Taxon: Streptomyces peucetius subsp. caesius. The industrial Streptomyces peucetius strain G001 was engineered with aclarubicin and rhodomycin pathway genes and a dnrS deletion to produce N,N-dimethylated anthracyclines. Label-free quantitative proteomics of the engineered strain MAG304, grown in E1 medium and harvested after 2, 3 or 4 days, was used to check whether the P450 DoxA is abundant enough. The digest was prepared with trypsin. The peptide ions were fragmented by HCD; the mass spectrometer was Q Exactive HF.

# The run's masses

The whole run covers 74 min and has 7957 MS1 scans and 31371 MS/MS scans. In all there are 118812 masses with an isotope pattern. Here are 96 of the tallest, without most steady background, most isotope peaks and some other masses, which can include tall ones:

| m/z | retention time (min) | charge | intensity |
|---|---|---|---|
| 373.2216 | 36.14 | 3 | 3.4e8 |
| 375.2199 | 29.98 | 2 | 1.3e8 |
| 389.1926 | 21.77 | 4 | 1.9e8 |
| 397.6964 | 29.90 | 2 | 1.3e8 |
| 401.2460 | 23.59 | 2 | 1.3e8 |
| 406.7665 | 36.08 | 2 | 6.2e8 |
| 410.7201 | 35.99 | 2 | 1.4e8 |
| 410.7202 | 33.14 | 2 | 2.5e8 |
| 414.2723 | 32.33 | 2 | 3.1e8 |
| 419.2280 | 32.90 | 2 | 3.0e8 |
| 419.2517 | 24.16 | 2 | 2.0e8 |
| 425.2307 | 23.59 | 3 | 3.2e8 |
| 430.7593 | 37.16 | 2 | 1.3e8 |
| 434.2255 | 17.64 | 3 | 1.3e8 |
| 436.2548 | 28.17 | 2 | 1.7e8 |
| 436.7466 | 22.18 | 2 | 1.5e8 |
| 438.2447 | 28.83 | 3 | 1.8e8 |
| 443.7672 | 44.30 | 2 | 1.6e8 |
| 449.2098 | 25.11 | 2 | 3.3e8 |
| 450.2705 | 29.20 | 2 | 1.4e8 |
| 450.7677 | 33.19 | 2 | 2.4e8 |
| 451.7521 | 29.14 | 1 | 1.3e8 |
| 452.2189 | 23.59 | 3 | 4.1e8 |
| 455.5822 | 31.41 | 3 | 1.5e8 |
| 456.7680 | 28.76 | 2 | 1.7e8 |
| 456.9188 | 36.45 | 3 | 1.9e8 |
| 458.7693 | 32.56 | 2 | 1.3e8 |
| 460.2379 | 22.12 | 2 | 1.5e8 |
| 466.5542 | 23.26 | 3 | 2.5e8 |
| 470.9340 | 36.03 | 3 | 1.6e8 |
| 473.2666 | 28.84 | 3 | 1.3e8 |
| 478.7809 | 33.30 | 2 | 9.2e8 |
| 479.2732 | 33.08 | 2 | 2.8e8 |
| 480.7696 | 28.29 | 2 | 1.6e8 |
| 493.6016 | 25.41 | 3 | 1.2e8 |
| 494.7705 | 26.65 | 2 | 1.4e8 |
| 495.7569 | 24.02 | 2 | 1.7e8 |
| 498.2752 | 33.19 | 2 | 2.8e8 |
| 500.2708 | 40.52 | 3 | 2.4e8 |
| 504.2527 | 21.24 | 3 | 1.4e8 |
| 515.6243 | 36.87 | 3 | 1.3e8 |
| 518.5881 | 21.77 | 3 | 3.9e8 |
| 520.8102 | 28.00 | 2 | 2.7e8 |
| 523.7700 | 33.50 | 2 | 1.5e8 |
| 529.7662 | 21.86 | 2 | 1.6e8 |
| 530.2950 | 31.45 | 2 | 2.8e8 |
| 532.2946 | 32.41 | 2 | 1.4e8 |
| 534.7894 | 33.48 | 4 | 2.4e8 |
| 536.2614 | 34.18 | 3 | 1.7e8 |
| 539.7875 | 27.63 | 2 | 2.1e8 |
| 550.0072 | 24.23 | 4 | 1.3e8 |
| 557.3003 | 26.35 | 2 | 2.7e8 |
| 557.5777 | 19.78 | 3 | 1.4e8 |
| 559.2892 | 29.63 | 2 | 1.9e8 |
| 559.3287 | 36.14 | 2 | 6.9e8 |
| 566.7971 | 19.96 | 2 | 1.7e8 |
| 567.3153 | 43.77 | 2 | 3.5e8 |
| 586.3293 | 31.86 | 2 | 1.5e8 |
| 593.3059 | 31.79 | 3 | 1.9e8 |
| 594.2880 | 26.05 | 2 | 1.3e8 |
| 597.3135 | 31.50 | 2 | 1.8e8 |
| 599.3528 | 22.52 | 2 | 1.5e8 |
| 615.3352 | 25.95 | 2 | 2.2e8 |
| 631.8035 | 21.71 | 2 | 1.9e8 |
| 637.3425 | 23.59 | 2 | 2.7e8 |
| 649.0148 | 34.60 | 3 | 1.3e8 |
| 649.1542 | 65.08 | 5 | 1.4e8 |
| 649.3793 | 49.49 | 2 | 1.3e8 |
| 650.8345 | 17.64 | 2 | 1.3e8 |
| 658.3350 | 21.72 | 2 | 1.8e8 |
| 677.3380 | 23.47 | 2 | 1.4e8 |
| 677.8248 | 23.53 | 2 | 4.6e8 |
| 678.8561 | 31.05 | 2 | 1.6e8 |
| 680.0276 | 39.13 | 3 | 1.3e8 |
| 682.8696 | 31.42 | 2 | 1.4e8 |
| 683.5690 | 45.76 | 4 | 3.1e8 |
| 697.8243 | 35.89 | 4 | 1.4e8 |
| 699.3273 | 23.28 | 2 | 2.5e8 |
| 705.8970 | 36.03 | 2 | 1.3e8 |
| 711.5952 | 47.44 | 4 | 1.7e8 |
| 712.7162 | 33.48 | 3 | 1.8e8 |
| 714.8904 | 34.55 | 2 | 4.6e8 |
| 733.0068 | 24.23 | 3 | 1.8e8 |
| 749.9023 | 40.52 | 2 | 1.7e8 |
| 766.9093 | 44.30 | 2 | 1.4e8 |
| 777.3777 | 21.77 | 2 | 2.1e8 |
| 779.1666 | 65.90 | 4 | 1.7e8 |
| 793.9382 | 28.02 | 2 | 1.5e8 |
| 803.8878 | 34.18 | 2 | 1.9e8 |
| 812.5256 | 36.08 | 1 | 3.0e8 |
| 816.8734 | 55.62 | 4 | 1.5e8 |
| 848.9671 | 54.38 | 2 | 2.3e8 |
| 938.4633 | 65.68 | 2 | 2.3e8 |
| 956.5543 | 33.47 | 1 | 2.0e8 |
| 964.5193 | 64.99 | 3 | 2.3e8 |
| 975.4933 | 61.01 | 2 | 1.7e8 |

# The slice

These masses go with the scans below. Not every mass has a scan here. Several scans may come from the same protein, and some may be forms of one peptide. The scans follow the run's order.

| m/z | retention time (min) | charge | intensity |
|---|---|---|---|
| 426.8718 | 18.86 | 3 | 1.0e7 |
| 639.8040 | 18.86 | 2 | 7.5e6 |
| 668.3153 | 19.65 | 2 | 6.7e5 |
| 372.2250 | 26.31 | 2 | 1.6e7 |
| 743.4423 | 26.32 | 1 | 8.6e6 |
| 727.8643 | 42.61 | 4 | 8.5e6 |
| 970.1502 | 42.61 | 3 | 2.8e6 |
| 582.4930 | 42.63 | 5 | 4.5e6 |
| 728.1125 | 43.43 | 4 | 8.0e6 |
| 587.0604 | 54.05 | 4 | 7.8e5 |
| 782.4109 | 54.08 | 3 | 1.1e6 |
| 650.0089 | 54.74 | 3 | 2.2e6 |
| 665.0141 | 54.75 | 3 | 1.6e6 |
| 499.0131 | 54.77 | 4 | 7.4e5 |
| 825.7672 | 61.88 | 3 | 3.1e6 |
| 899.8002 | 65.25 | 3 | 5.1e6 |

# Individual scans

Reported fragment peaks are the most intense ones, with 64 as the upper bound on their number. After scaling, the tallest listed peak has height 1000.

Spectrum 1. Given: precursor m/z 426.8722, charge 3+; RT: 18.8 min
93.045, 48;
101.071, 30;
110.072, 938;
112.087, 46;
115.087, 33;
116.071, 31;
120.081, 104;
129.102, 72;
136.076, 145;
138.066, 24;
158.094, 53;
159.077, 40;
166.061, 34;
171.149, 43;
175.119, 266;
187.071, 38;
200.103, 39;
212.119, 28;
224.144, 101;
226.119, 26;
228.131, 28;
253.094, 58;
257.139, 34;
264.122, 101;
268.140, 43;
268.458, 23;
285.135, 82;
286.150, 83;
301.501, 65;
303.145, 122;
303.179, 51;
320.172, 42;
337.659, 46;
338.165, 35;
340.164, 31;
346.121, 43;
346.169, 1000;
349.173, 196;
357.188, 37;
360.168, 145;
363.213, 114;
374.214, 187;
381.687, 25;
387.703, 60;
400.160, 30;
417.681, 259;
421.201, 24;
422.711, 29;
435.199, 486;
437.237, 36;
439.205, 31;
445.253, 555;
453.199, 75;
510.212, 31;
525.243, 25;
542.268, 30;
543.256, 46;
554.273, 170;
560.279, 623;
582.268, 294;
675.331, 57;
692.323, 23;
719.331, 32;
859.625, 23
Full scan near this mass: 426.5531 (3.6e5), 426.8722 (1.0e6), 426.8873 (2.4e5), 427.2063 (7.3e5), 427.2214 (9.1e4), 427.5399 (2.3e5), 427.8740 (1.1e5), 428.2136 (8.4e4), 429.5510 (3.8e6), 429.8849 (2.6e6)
Leading candidate: YRDFHDAAQR
Estimated probability: 99%
Competing matches: none found
Peak identities: 101.071 is imm Q; 110.072 is imm H; 112.087 is imm R-NH3; 120.081 is imm F; 136.076 is imm Y; 158.094 is y1-NH3; 159.077 is int. DA-CO; 175.119 is y1; 187.071 is int. DA; 200.103 is int. AQ; 253.094 is int. HD; 257.139 is int. FH-CO; 285.135 is int. FH; 286.150 is y2-NH3; 303.145 is b2-NH3; 303.179 is y2; 320.172 is b2; 340.164 is y6-H2O(2+); 349.173 is y6(2+); 357.188 is y3-NH3; 360.168 is b5(2+); 374.214 is y3; 400.160 is int. DFH; 417.681 is b6(2+); 422.711 is y7(2+); 435.199 is b3; 445.253 is y4; 453.199 is b7(2+); 542.268 is y5-H2O; 543.256 is y5-NH3; 554.273 is a4; 560.279 is y5; 582.268 is b4; 719.331 is b5

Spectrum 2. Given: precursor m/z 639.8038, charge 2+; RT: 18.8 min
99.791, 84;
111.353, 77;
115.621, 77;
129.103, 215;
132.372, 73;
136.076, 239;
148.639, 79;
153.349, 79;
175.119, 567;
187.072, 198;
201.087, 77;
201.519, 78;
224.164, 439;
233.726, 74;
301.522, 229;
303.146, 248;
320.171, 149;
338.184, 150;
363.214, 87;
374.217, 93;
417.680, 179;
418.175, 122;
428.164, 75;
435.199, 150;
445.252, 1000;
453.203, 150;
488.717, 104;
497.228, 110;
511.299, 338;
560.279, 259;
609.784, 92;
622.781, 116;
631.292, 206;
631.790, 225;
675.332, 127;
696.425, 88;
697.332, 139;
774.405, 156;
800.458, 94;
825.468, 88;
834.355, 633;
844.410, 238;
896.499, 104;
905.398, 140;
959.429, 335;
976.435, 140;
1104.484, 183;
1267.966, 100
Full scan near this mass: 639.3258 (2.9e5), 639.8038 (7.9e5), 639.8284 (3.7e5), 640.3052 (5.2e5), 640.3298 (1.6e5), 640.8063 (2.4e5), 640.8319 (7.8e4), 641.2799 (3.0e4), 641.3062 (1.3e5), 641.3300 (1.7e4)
The same neutral mass as scan 1, in a different charge state and at about the same time. Shared peaks include scan 1's b2, b3, b6(2+), b7(2+), y1, y3, y4 and y5.
Leading candidate: YRDFHDAAQR
Estimated probability: 99%
Competing matches: none found
Peak identities: 136.076 is imm Y; 175.119 is y1; 187.072 is int. DA; 303.146 is b2-NH3; 320.171 is b2; 374.217 is y3; 417.680 is b6(2+); 418.175 is b3-NH3; 435.199 is b3; 445.252 is y4; 453.203 is b7(2+); 488.717 is b8(2+); 560.279 is y5; 631.292 is parent-NH3(2+); 631.790 is parent-NH3(2+)+i; 697.332 is y6; 834.355 is b6; 844.410 is y7; 905.398 is b7; 959.429 is y8; 976.435 is b8; 1104.484 is b9

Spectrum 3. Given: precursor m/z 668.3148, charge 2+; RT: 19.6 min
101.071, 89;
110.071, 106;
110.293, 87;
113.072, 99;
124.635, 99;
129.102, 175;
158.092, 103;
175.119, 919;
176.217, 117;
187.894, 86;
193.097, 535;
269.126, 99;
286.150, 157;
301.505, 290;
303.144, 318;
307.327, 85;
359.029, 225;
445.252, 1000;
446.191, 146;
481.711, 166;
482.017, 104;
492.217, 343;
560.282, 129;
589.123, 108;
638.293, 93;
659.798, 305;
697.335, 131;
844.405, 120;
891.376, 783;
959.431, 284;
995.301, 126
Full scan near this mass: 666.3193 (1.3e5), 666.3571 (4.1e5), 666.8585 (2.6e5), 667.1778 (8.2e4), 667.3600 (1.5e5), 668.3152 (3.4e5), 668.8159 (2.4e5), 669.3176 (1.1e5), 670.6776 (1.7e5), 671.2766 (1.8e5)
Compared with scan 1, this peptide measures about 57.02 Da heavier. Shared peaks include that scan's y1, y4 and y5. Moved by the same mass, divided by the ion's charge: that scan's b3 to 492.217, b6(2+) to 446.191, b7(2+) to 481.711.
Leading candidate: (+57.02)-YRDFHDAAQR
Estimated probability: 70%
Competing matches: none found
Peak identities: 101.071 is imm Q; 110.071 is imm H; 158.092 is y1-NH3; 175.119 is y1; 193.097 is a1; 286.150 is y2-NH3; 445.252 is y4; 446.191 is b6(2+); 481.711 is b7(2+); 492.217 is b3; 560.282 is y5; 659.798 is parent-NH3(2+); 697.335 is y6; 844.405 is y7; 891.376 is b6; 959.431 is y8

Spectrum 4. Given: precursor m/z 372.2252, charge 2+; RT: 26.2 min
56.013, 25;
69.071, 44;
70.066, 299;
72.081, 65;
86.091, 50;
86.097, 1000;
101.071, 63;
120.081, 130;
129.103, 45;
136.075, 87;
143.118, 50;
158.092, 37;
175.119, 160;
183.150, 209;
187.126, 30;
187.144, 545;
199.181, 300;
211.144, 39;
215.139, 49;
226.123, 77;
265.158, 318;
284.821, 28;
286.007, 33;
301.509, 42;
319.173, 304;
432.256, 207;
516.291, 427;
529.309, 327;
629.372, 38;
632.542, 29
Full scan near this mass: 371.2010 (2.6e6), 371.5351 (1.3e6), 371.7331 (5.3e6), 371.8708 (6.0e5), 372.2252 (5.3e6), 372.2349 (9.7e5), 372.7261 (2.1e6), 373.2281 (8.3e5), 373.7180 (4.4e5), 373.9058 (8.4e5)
Leading candidate: TLPISGR
Estimated probability: 95%
Competing matches: none found
Peak identities: 70.066 is imm P; 86.097 is imm L/I; 158.092 is y1-NH3; 175.119 is y1; 183.150 is int. LP-CO; 187.144 is a2; 211.144 is int. LP; 215.139 is b2; 265.158 is y5(2+); 319.173 is y3; 432.256 is y4; 529.309 is y5

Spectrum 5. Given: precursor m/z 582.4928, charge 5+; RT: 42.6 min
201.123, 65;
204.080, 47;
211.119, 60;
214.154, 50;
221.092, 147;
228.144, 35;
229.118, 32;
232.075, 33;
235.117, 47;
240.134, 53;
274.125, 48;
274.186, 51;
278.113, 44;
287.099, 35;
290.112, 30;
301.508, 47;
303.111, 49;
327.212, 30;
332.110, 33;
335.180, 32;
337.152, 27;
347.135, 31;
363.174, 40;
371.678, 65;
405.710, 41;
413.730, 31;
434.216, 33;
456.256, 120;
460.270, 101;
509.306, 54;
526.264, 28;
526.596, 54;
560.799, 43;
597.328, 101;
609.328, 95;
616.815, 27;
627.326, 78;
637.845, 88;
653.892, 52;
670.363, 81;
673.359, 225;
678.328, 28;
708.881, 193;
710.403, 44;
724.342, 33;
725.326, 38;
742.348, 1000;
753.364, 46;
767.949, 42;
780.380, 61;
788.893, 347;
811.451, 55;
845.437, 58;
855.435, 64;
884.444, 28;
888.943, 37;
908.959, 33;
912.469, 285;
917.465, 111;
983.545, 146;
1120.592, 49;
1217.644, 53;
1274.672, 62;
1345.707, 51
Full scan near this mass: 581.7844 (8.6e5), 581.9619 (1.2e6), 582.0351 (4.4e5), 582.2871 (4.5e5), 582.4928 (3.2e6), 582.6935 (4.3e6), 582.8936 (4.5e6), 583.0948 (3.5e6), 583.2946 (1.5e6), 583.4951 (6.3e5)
Leading candidate: ARVEGNDIGYGSIC(+57.02)AAGPHATTLHWVR
Estimated probability: 99%
Competing matches: none found
Peak identities: 201.123 is int. SI; 204.080 is int. C(+57.02)A-CO; 211.119 is b2-NH3; 221.092 is int. GY; 228.144 is b2; 229.118 is int. VE; 232.075 is int. C(+57.02)A; 235.117 is int. PH; 274.186 is y2; 278.113 is int. GYG; 287.099 is int. GND; 303.111 is int. C(+57.02)AA; 327.212 is b3; 363.174 is int. AGPH; 371.678 is b7(2+); 456.256 is b4; 460.270 is y3; 526.264 is y14(3+); 526.596 is y14(3+)+i; 560.799 is y9(2+); 597.328 is y4; 609.328 is y10(2+); 627.326 is b6; 637.845 is y11(2+); 673.359 is y12(2+); 708.881 is y13(2+); 710.403 is y5; 724.342 is b7-H2O; 725.326 is b7-NH3; 742.348 is b7; 780.380 is y14-NH3(2+); 788.893 is y14(2+); 811.451 is y6; 845.437 is y15(2+); 855.435 is b8; 888.943 is y16(2+); 908.959 is y17-NH3(2+); 912.469 is b9; 917.465 is y17(2+); 983.545 is y8; 1120.592 is y9; 1217.644 is y10; 1274.672 is y11; 1345.707 is y12

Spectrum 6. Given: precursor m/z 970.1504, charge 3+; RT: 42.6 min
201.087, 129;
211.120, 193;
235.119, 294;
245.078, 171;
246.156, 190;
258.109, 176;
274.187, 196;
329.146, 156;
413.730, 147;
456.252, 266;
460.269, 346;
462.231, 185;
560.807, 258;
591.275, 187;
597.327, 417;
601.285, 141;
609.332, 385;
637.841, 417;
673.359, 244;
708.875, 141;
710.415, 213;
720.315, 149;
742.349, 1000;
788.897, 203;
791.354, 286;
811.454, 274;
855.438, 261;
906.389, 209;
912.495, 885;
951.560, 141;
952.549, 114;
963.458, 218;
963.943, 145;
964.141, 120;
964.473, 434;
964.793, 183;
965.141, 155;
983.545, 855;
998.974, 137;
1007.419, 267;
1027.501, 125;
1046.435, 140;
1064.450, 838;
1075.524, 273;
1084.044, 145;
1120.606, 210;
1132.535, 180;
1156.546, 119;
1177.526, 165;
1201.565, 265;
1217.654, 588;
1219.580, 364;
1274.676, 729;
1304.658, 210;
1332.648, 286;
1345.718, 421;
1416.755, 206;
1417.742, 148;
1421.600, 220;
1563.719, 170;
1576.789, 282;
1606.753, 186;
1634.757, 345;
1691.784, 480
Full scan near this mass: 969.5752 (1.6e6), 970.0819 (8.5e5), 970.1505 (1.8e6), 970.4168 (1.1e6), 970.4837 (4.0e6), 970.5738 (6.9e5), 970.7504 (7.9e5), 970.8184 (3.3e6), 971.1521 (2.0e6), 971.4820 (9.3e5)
Same neutral mass as scan 5, at another charge and at about the same time. Recurring here: that scan's y10, y10(2+), y11, y11(2+), y12, y12(2+), y13(2+) and y14(2+).
Leading candidate: ARVEGNDIGYGSIC(+57.02)AAGPHATTLHWVR
Estimated probability: 99%
Competing matches: none found
Peak identities: 211.120 is b2-NH3; 235.119 is int. PH; 274.187 is y2; 456.252 is b4; 460.269 is y3; 560.807 is y9(2+); 597.327 is y4; 601.285 is b12-H2O(2+); 609.332 is y10(2+); 637.841 is y11(2+); 673.359 is y12(2+); 708.875 is y13(2+); 710.415 is y5; 742.349 is b7; 788.897 is y14(2+); 811.454 is y6; 855.438 is b8; 912.495 is y7; 963.458 is b19(2+); 964.141 is parent-H2O(3+); 964.473 is parent-NH3(3+); 983.545 is y8; 998.974 is b20(2+); 1027.501 is y19(2+); 1075.524 is b10; 1084.044 is y20(2+); 1120.606 is y9; 1132.535 is b11; 1156.546 is b23(2+); 1201.565 is b12-H2O; 1217.654 is y10; 1219.580 is b12; 1274.676 is y11; 1304.658 is a13; 1332.648 is b13; 1345.718 is y12; 1416.755 is y13; 1563.719 is b15; 1576.789 is y14; 1634.757 is b16; 1691.784 is b17

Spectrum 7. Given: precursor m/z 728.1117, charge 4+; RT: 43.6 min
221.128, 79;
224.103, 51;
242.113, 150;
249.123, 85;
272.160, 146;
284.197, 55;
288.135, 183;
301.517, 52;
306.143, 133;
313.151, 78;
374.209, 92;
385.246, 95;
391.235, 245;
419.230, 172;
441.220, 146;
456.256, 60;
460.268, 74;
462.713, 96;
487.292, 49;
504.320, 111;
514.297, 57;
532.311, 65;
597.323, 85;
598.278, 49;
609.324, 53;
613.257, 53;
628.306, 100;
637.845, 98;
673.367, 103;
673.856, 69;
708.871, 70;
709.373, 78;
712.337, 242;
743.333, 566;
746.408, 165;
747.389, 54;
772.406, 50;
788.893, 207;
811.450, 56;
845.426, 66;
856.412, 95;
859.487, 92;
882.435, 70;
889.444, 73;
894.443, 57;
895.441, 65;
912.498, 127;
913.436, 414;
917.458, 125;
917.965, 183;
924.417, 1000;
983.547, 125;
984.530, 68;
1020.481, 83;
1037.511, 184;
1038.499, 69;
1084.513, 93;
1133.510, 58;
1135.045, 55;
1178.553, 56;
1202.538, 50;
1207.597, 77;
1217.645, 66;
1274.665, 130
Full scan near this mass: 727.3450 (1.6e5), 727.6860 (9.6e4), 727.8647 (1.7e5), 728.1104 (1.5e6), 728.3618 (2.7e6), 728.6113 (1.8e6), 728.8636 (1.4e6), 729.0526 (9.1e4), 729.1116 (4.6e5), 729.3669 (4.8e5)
Compared with scan 6, this peptide measures about 0.99 Da heavier. Shared peaks include scan 6's y8, y10, y10(2+), y11, y11(2+), y12(2+), y13(2+) and y14(2+). Moved by the same mass: that scan's b7 to 743.333, b8 to 856.412, b11 to 1133.510.
Leading candidate: ARVEGN(+0.98)DIGYGSIC(+57.02)AAGPHATTLHWVR
Estimated probability: 95%
Competing matches: none found
Peak identities: 306.143 is b6-NH3(2+); 374.209 is y9(3+); 456.256 is b4; 460.268 is y3; 597.323 is y4; 609.324 is y10(2+); 628.306 is b6; 637.845 is y11(2+); 673.367 is y12(2+); 708.871 is y13(2+); 709.373 is y13(2+)+i; 743.333 is b7; 788.893 is y14(2+); 811.450 is y6; 845.426 is y15(2+); 856.412 is b8; 895.441 is b9-H2O; 912.498 is y7; 913.436 is b9; 917.458 is y17(2+); 917.965 is y17(2+)+i; 983.547 is y8; 1133.510 is b11; 1202.538 is b12-H2O; 1217.645 is y10; 1274.665 is y11

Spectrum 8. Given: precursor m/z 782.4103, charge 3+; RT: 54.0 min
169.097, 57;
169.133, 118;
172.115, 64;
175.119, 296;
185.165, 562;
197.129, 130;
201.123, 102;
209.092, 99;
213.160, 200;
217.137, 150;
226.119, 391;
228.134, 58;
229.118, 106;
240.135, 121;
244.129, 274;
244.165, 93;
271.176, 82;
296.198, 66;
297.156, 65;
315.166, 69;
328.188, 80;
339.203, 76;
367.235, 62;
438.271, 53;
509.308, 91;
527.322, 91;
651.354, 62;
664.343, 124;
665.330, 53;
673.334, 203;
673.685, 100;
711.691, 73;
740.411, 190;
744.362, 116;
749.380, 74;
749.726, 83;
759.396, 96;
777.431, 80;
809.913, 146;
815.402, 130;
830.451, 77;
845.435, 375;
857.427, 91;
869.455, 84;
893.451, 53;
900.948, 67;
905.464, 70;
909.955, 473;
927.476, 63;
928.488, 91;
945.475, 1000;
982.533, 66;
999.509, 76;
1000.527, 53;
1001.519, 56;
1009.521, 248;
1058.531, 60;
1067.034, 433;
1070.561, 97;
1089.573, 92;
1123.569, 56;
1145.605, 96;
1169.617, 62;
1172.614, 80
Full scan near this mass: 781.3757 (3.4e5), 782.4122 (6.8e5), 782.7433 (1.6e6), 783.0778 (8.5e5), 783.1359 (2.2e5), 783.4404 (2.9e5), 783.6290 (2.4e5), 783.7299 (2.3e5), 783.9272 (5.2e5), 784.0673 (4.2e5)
Leading candidate: VLDKAEATSERYIEGTFFLR
Estimated probability: 99%
Competing matches: none found
Peak identities: 175.119 is y1; 185.165 is a2; 201.123 is int. LD-CO; 213.160 is b2; 229.118 is int. LD; 244.129 is int. DK; 271.176 is y2-NH3; 315.166 is int. DKA; 328.188 is b3; 438.271 is b4-H2O; 509.308 is b5-H2O; 527.322 is b5; 651.354 is y10(2+); 711.691 is y18(3+); 740.411 is y6; 759.396 is y12(2+); 809.913 is y13(2+); 845.435 is y14(2+); 869.455 is y7; 900.948 is y15-H2O(2+); 909.955 is y15(2+); 945.475 is y16(2+); 982.533 is y8; 1009.521 is y17(2+); 1058.531 is y18-NH3(2+); 1067.034 is y18(2+); 1123.569 is y19(2+); 1145.605 is y9

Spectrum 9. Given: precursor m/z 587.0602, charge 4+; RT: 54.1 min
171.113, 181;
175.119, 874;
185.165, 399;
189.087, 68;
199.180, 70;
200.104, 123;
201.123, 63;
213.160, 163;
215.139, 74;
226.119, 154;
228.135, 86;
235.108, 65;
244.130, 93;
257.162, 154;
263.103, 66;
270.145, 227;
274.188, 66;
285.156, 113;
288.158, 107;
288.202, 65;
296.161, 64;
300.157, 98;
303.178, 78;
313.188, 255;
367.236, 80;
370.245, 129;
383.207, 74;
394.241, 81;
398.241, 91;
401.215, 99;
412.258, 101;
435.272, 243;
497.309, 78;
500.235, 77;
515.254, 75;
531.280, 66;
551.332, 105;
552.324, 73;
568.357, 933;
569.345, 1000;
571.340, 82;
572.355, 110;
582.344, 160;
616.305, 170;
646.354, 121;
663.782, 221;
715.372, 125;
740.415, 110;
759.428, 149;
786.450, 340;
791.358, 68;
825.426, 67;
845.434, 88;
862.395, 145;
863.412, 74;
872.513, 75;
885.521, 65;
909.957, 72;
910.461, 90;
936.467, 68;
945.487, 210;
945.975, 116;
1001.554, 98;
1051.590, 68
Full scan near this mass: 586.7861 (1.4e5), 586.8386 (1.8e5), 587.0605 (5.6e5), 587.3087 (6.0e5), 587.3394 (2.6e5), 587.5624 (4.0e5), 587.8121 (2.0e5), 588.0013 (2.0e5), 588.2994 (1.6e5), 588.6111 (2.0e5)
The same neutral mass as scan 8, at another charge and at about the same time. Shared peaks include that scan's b2, y1, y6, y14(2+), y15(2+) and y16(2+).
Leading candidate: VLDKAEATSERYIEGTFFLR
Estimated probability: 90%
Competing matches: none found
Peak identities: 175.119 is y1; 185.165 is a2; 213.160 is b2; 288.202 is y2; 300.157 is int. IEG; 435.272 is y3; 582.344 is y4; 740.415 is y6; 845.434 is y14(2+); 909.957 is y15(2+); 910.461 is y15(2+)+i; 936.467 is y16-H2O(2+); 945.487 is y16(2+)

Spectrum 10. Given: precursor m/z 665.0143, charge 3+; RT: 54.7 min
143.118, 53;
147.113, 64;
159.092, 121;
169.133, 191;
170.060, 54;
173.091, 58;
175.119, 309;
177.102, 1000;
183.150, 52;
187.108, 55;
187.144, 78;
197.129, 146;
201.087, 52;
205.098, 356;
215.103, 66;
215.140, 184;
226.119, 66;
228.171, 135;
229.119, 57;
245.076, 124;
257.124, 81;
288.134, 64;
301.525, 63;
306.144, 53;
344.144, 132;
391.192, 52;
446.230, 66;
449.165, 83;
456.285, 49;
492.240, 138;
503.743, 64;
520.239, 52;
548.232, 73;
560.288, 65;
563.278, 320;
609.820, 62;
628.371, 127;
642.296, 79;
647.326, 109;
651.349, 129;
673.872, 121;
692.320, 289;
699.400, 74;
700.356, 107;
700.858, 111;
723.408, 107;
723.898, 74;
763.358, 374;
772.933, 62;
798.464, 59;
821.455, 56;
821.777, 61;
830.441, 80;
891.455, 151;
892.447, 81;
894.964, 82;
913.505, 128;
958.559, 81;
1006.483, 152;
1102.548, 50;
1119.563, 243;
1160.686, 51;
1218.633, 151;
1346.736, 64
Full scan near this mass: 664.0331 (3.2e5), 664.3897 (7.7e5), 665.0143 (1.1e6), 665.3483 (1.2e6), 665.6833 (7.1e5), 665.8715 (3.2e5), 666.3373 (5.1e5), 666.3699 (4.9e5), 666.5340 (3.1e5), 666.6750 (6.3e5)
Leading candidate: GFEDVVKVLDKAEATSER
Estimated probability: 99%
Competing matches: none found
Peak identities: 173.091 is int. AT; 175.119 is y1; 177.102 is a2; 187.108 is int. DV-CO; 201.087 is int. AE; 205.098 is b2; 215.103 is int. DV; 228.171 is int. VK; 229.119 is int. LD; 245.076 is int. ED; 306.144 is a3; 344.144 is int. EDV; 391.192 is y3; 446.230 is y8(2+); 449.165 is b4; 456.285 is int. KVLD; 492.240 is y4; 503.743 is y9(2+); 520.239 is a5; 548.232 is b5; 560.288 is y10(2+); 563.278 is y5; 609.820 is y11(2+); 651.349 is b12(2+); 673.872 is y12(2+); 692.320 is y6; 723.408 is y13(2+); 763.358 is y7; 772.933 is y14(2+); 821.455 is y15-H2O(2+); 830.441 is y15(2+); 891.455 is y8; 894.964 is y16(2+); 1006.483 is y9; 1102.548 is y10-NH3; 1119.563 is y10; 1218.633 is y11; 1346.736 is y12

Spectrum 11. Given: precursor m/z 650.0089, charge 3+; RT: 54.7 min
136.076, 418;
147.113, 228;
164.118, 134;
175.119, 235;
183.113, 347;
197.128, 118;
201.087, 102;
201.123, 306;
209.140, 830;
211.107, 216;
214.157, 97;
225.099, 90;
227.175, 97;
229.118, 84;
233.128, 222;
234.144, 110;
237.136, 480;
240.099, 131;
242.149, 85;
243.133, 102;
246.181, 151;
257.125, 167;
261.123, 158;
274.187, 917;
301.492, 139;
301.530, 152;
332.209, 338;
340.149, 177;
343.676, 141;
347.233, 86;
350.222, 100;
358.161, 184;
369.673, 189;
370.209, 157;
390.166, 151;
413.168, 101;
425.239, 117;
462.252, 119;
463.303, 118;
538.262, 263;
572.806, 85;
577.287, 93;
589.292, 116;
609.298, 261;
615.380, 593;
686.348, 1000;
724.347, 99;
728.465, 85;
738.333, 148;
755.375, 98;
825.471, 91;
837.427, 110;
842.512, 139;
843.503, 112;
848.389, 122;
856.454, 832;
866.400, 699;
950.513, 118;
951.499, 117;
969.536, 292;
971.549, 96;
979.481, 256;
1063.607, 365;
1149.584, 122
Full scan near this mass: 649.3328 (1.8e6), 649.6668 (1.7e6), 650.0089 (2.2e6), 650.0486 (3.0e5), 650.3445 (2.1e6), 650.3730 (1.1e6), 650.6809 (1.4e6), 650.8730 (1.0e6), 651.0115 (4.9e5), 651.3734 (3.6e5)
Leading candidate: HSLAEAEQLLGIPAEDVR
Estimated probability: 50%
Competing matches: HSLAEAEQLLGLPAEDVR (prob. 50%)
Peak identities for the first candidate: 175.119 is y1; 225.099 is b2; 274.187 is y2; 343.676 is y6(2+); 369.673 is b7(2+); 413.168 is int. PAED; 538.262 is b5; 589.292 is y5; 609.298 is b6; 686.348 is y6; 738.333 is b7; 848.389 is b8-H2O; 856.454 is y8; 866.400 is b8; 969.536 is y9; 979.481 is b9; 1149.584 is b11

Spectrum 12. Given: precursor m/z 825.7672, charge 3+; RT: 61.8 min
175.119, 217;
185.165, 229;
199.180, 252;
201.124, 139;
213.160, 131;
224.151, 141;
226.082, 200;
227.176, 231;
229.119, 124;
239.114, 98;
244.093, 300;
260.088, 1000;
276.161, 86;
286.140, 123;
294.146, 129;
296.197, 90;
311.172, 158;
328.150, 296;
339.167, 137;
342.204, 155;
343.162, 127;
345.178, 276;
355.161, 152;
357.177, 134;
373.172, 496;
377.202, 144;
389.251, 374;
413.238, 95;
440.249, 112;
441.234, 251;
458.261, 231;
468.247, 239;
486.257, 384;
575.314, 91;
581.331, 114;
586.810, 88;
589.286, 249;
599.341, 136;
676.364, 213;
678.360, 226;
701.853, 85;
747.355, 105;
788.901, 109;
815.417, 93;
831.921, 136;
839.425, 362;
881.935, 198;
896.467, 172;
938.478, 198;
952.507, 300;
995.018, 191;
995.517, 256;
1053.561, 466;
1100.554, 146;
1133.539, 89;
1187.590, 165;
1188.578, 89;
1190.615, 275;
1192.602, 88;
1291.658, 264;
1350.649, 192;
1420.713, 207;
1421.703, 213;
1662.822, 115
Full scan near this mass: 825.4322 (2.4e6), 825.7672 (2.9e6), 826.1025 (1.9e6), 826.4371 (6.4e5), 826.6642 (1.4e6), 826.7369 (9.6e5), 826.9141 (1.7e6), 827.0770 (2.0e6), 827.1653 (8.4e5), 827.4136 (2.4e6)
Leading candidate: SGDLLLLDAGVETHTLYTADITR as its M+1 isotope
Estimated probability: 99%
Competing matches: none found
Peak identities: 175.119 is y1; 199.180 is int. LL-CO; 201.124 is int. DL-CO; 227.176 is int. LL; 229.119 is int. DL; 239.114 is int. TH; 244.093 is int. DAG; 260.088 is b3; 286.140 is int. GDL; 342.204 is int. DLL; 343.162 is int. DAGV; 345.178 is a4; 355.161 is b4-H2O; 357.177 is int. LDAG; 373.172 is b4; 389.251 is y3; 413.238 is int. LLDA; 458.261 is a5; 468.247 is b5-H2O; 486.257 is b5; 575.314 is y5; 581.331 is b6-H2O; 586.810 is y10-H2O(2+); 599.341 is b6; 676.364 is y6; 701.853 is y12-H2O(2+); 788.901 is y14(2+); 815.417 is y15-H2O(2+); 839.425 is y7; 881.935 is y16(2+); 938.478 is y17(2+); 952.507 is y8; 995.018 is y18(2+); 995.517 is y18(2+)+i; 1053.561 is y9; 1190.615 is y10; 1291.658 is y11; 1420.713 is y12

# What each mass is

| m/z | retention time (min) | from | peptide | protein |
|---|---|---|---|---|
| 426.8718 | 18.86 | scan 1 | YRDFHDAAQR | Xaa-Pro aminopeptidase (A0ABY6IHQ5) |
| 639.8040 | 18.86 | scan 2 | YRDFHDAAQR | Xaa-Pro aminopeptidase (A0ABY6IHQ5) |
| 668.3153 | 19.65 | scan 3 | (+57.02)-YRDFHDAAQR (uncertain) | Xaa-Pro aminopeptidase (A0ABY6IHQ5), if the peptide is right |
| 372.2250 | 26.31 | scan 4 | TLPISGR | Xaa-Pro aminopeptidase (A0ABY6IHQ5) |
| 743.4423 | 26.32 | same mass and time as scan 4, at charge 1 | TLPISGR | Xaa-Pro aminopeptidase (A0ABY6IHQ5) |
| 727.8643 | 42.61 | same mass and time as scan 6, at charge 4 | ARVEGNDIGYGSIC(+57.02)AAGPHATTLHWVR | Xaa-Pro aminopeptidase (A0ABY6IHQ5) |
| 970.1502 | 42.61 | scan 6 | ARVEGNDIGYGSIC(+57.02)AAGPHATTLHWVR | Xaa-Pro aminopeptidase (A0ABY6IHQ5) |
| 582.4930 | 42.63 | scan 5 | ARVEGNDIGYGSIC(+57.02)AAGPHATTLHWVR | Xaa-Pro aminopeptidase (A0ABY6IHQ5) |
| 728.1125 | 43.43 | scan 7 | ARVEGN(+0.98)DIGYGSIC(+57.02)AAGPHATTLHWVR | Xaa-Pro aminopeptidase (A0ABY6IHQ5) |
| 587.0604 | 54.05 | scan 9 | VLDKAEATSERYIEGTFFLR | Xaa-Pro aminopeptidase (A0ABY6IHQ5) |
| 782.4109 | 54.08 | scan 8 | VLDKAEATSERYIEGTFFLR | Xaa-Pro aminopeptidase (A0ABY6IHQ5) |
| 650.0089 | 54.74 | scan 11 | HSLAEAEQLLGIPAEDVR (I or L uncertain) | Xaa-Pro aminopeptidase (A0ABY6IHQ5) |
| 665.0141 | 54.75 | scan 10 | GFEDVVKVLDKAEATSER | Xaa-Pro aminopeptidase (A0ABY6IHQ5) |
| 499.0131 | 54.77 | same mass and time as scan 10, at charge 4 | GFEDVVKVLDKAEATSER | Xaa-Pro aminopeptidase (A0ABY6IHQ5) |
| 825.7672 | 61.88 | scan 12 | SGDLLLLDAGVETHTLYTADITR as its M+1 isotope | Xaa-Pro aminopeptidase (A0ABY6IHQ5) |
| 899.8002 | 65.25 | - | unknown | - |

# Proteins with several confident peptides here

- Scans 1, 2, 4, 5, 6, 7, 8, 9, 10, 11 and 12: 7 peptides of Xaa-Pro aminopeptidase (OGH68_18235, A0ABY6IHQ5). These scans cover residues 148-165, 233-286, 293-322 and 351-360 of its 485 residues. Scan 3 may belong here too.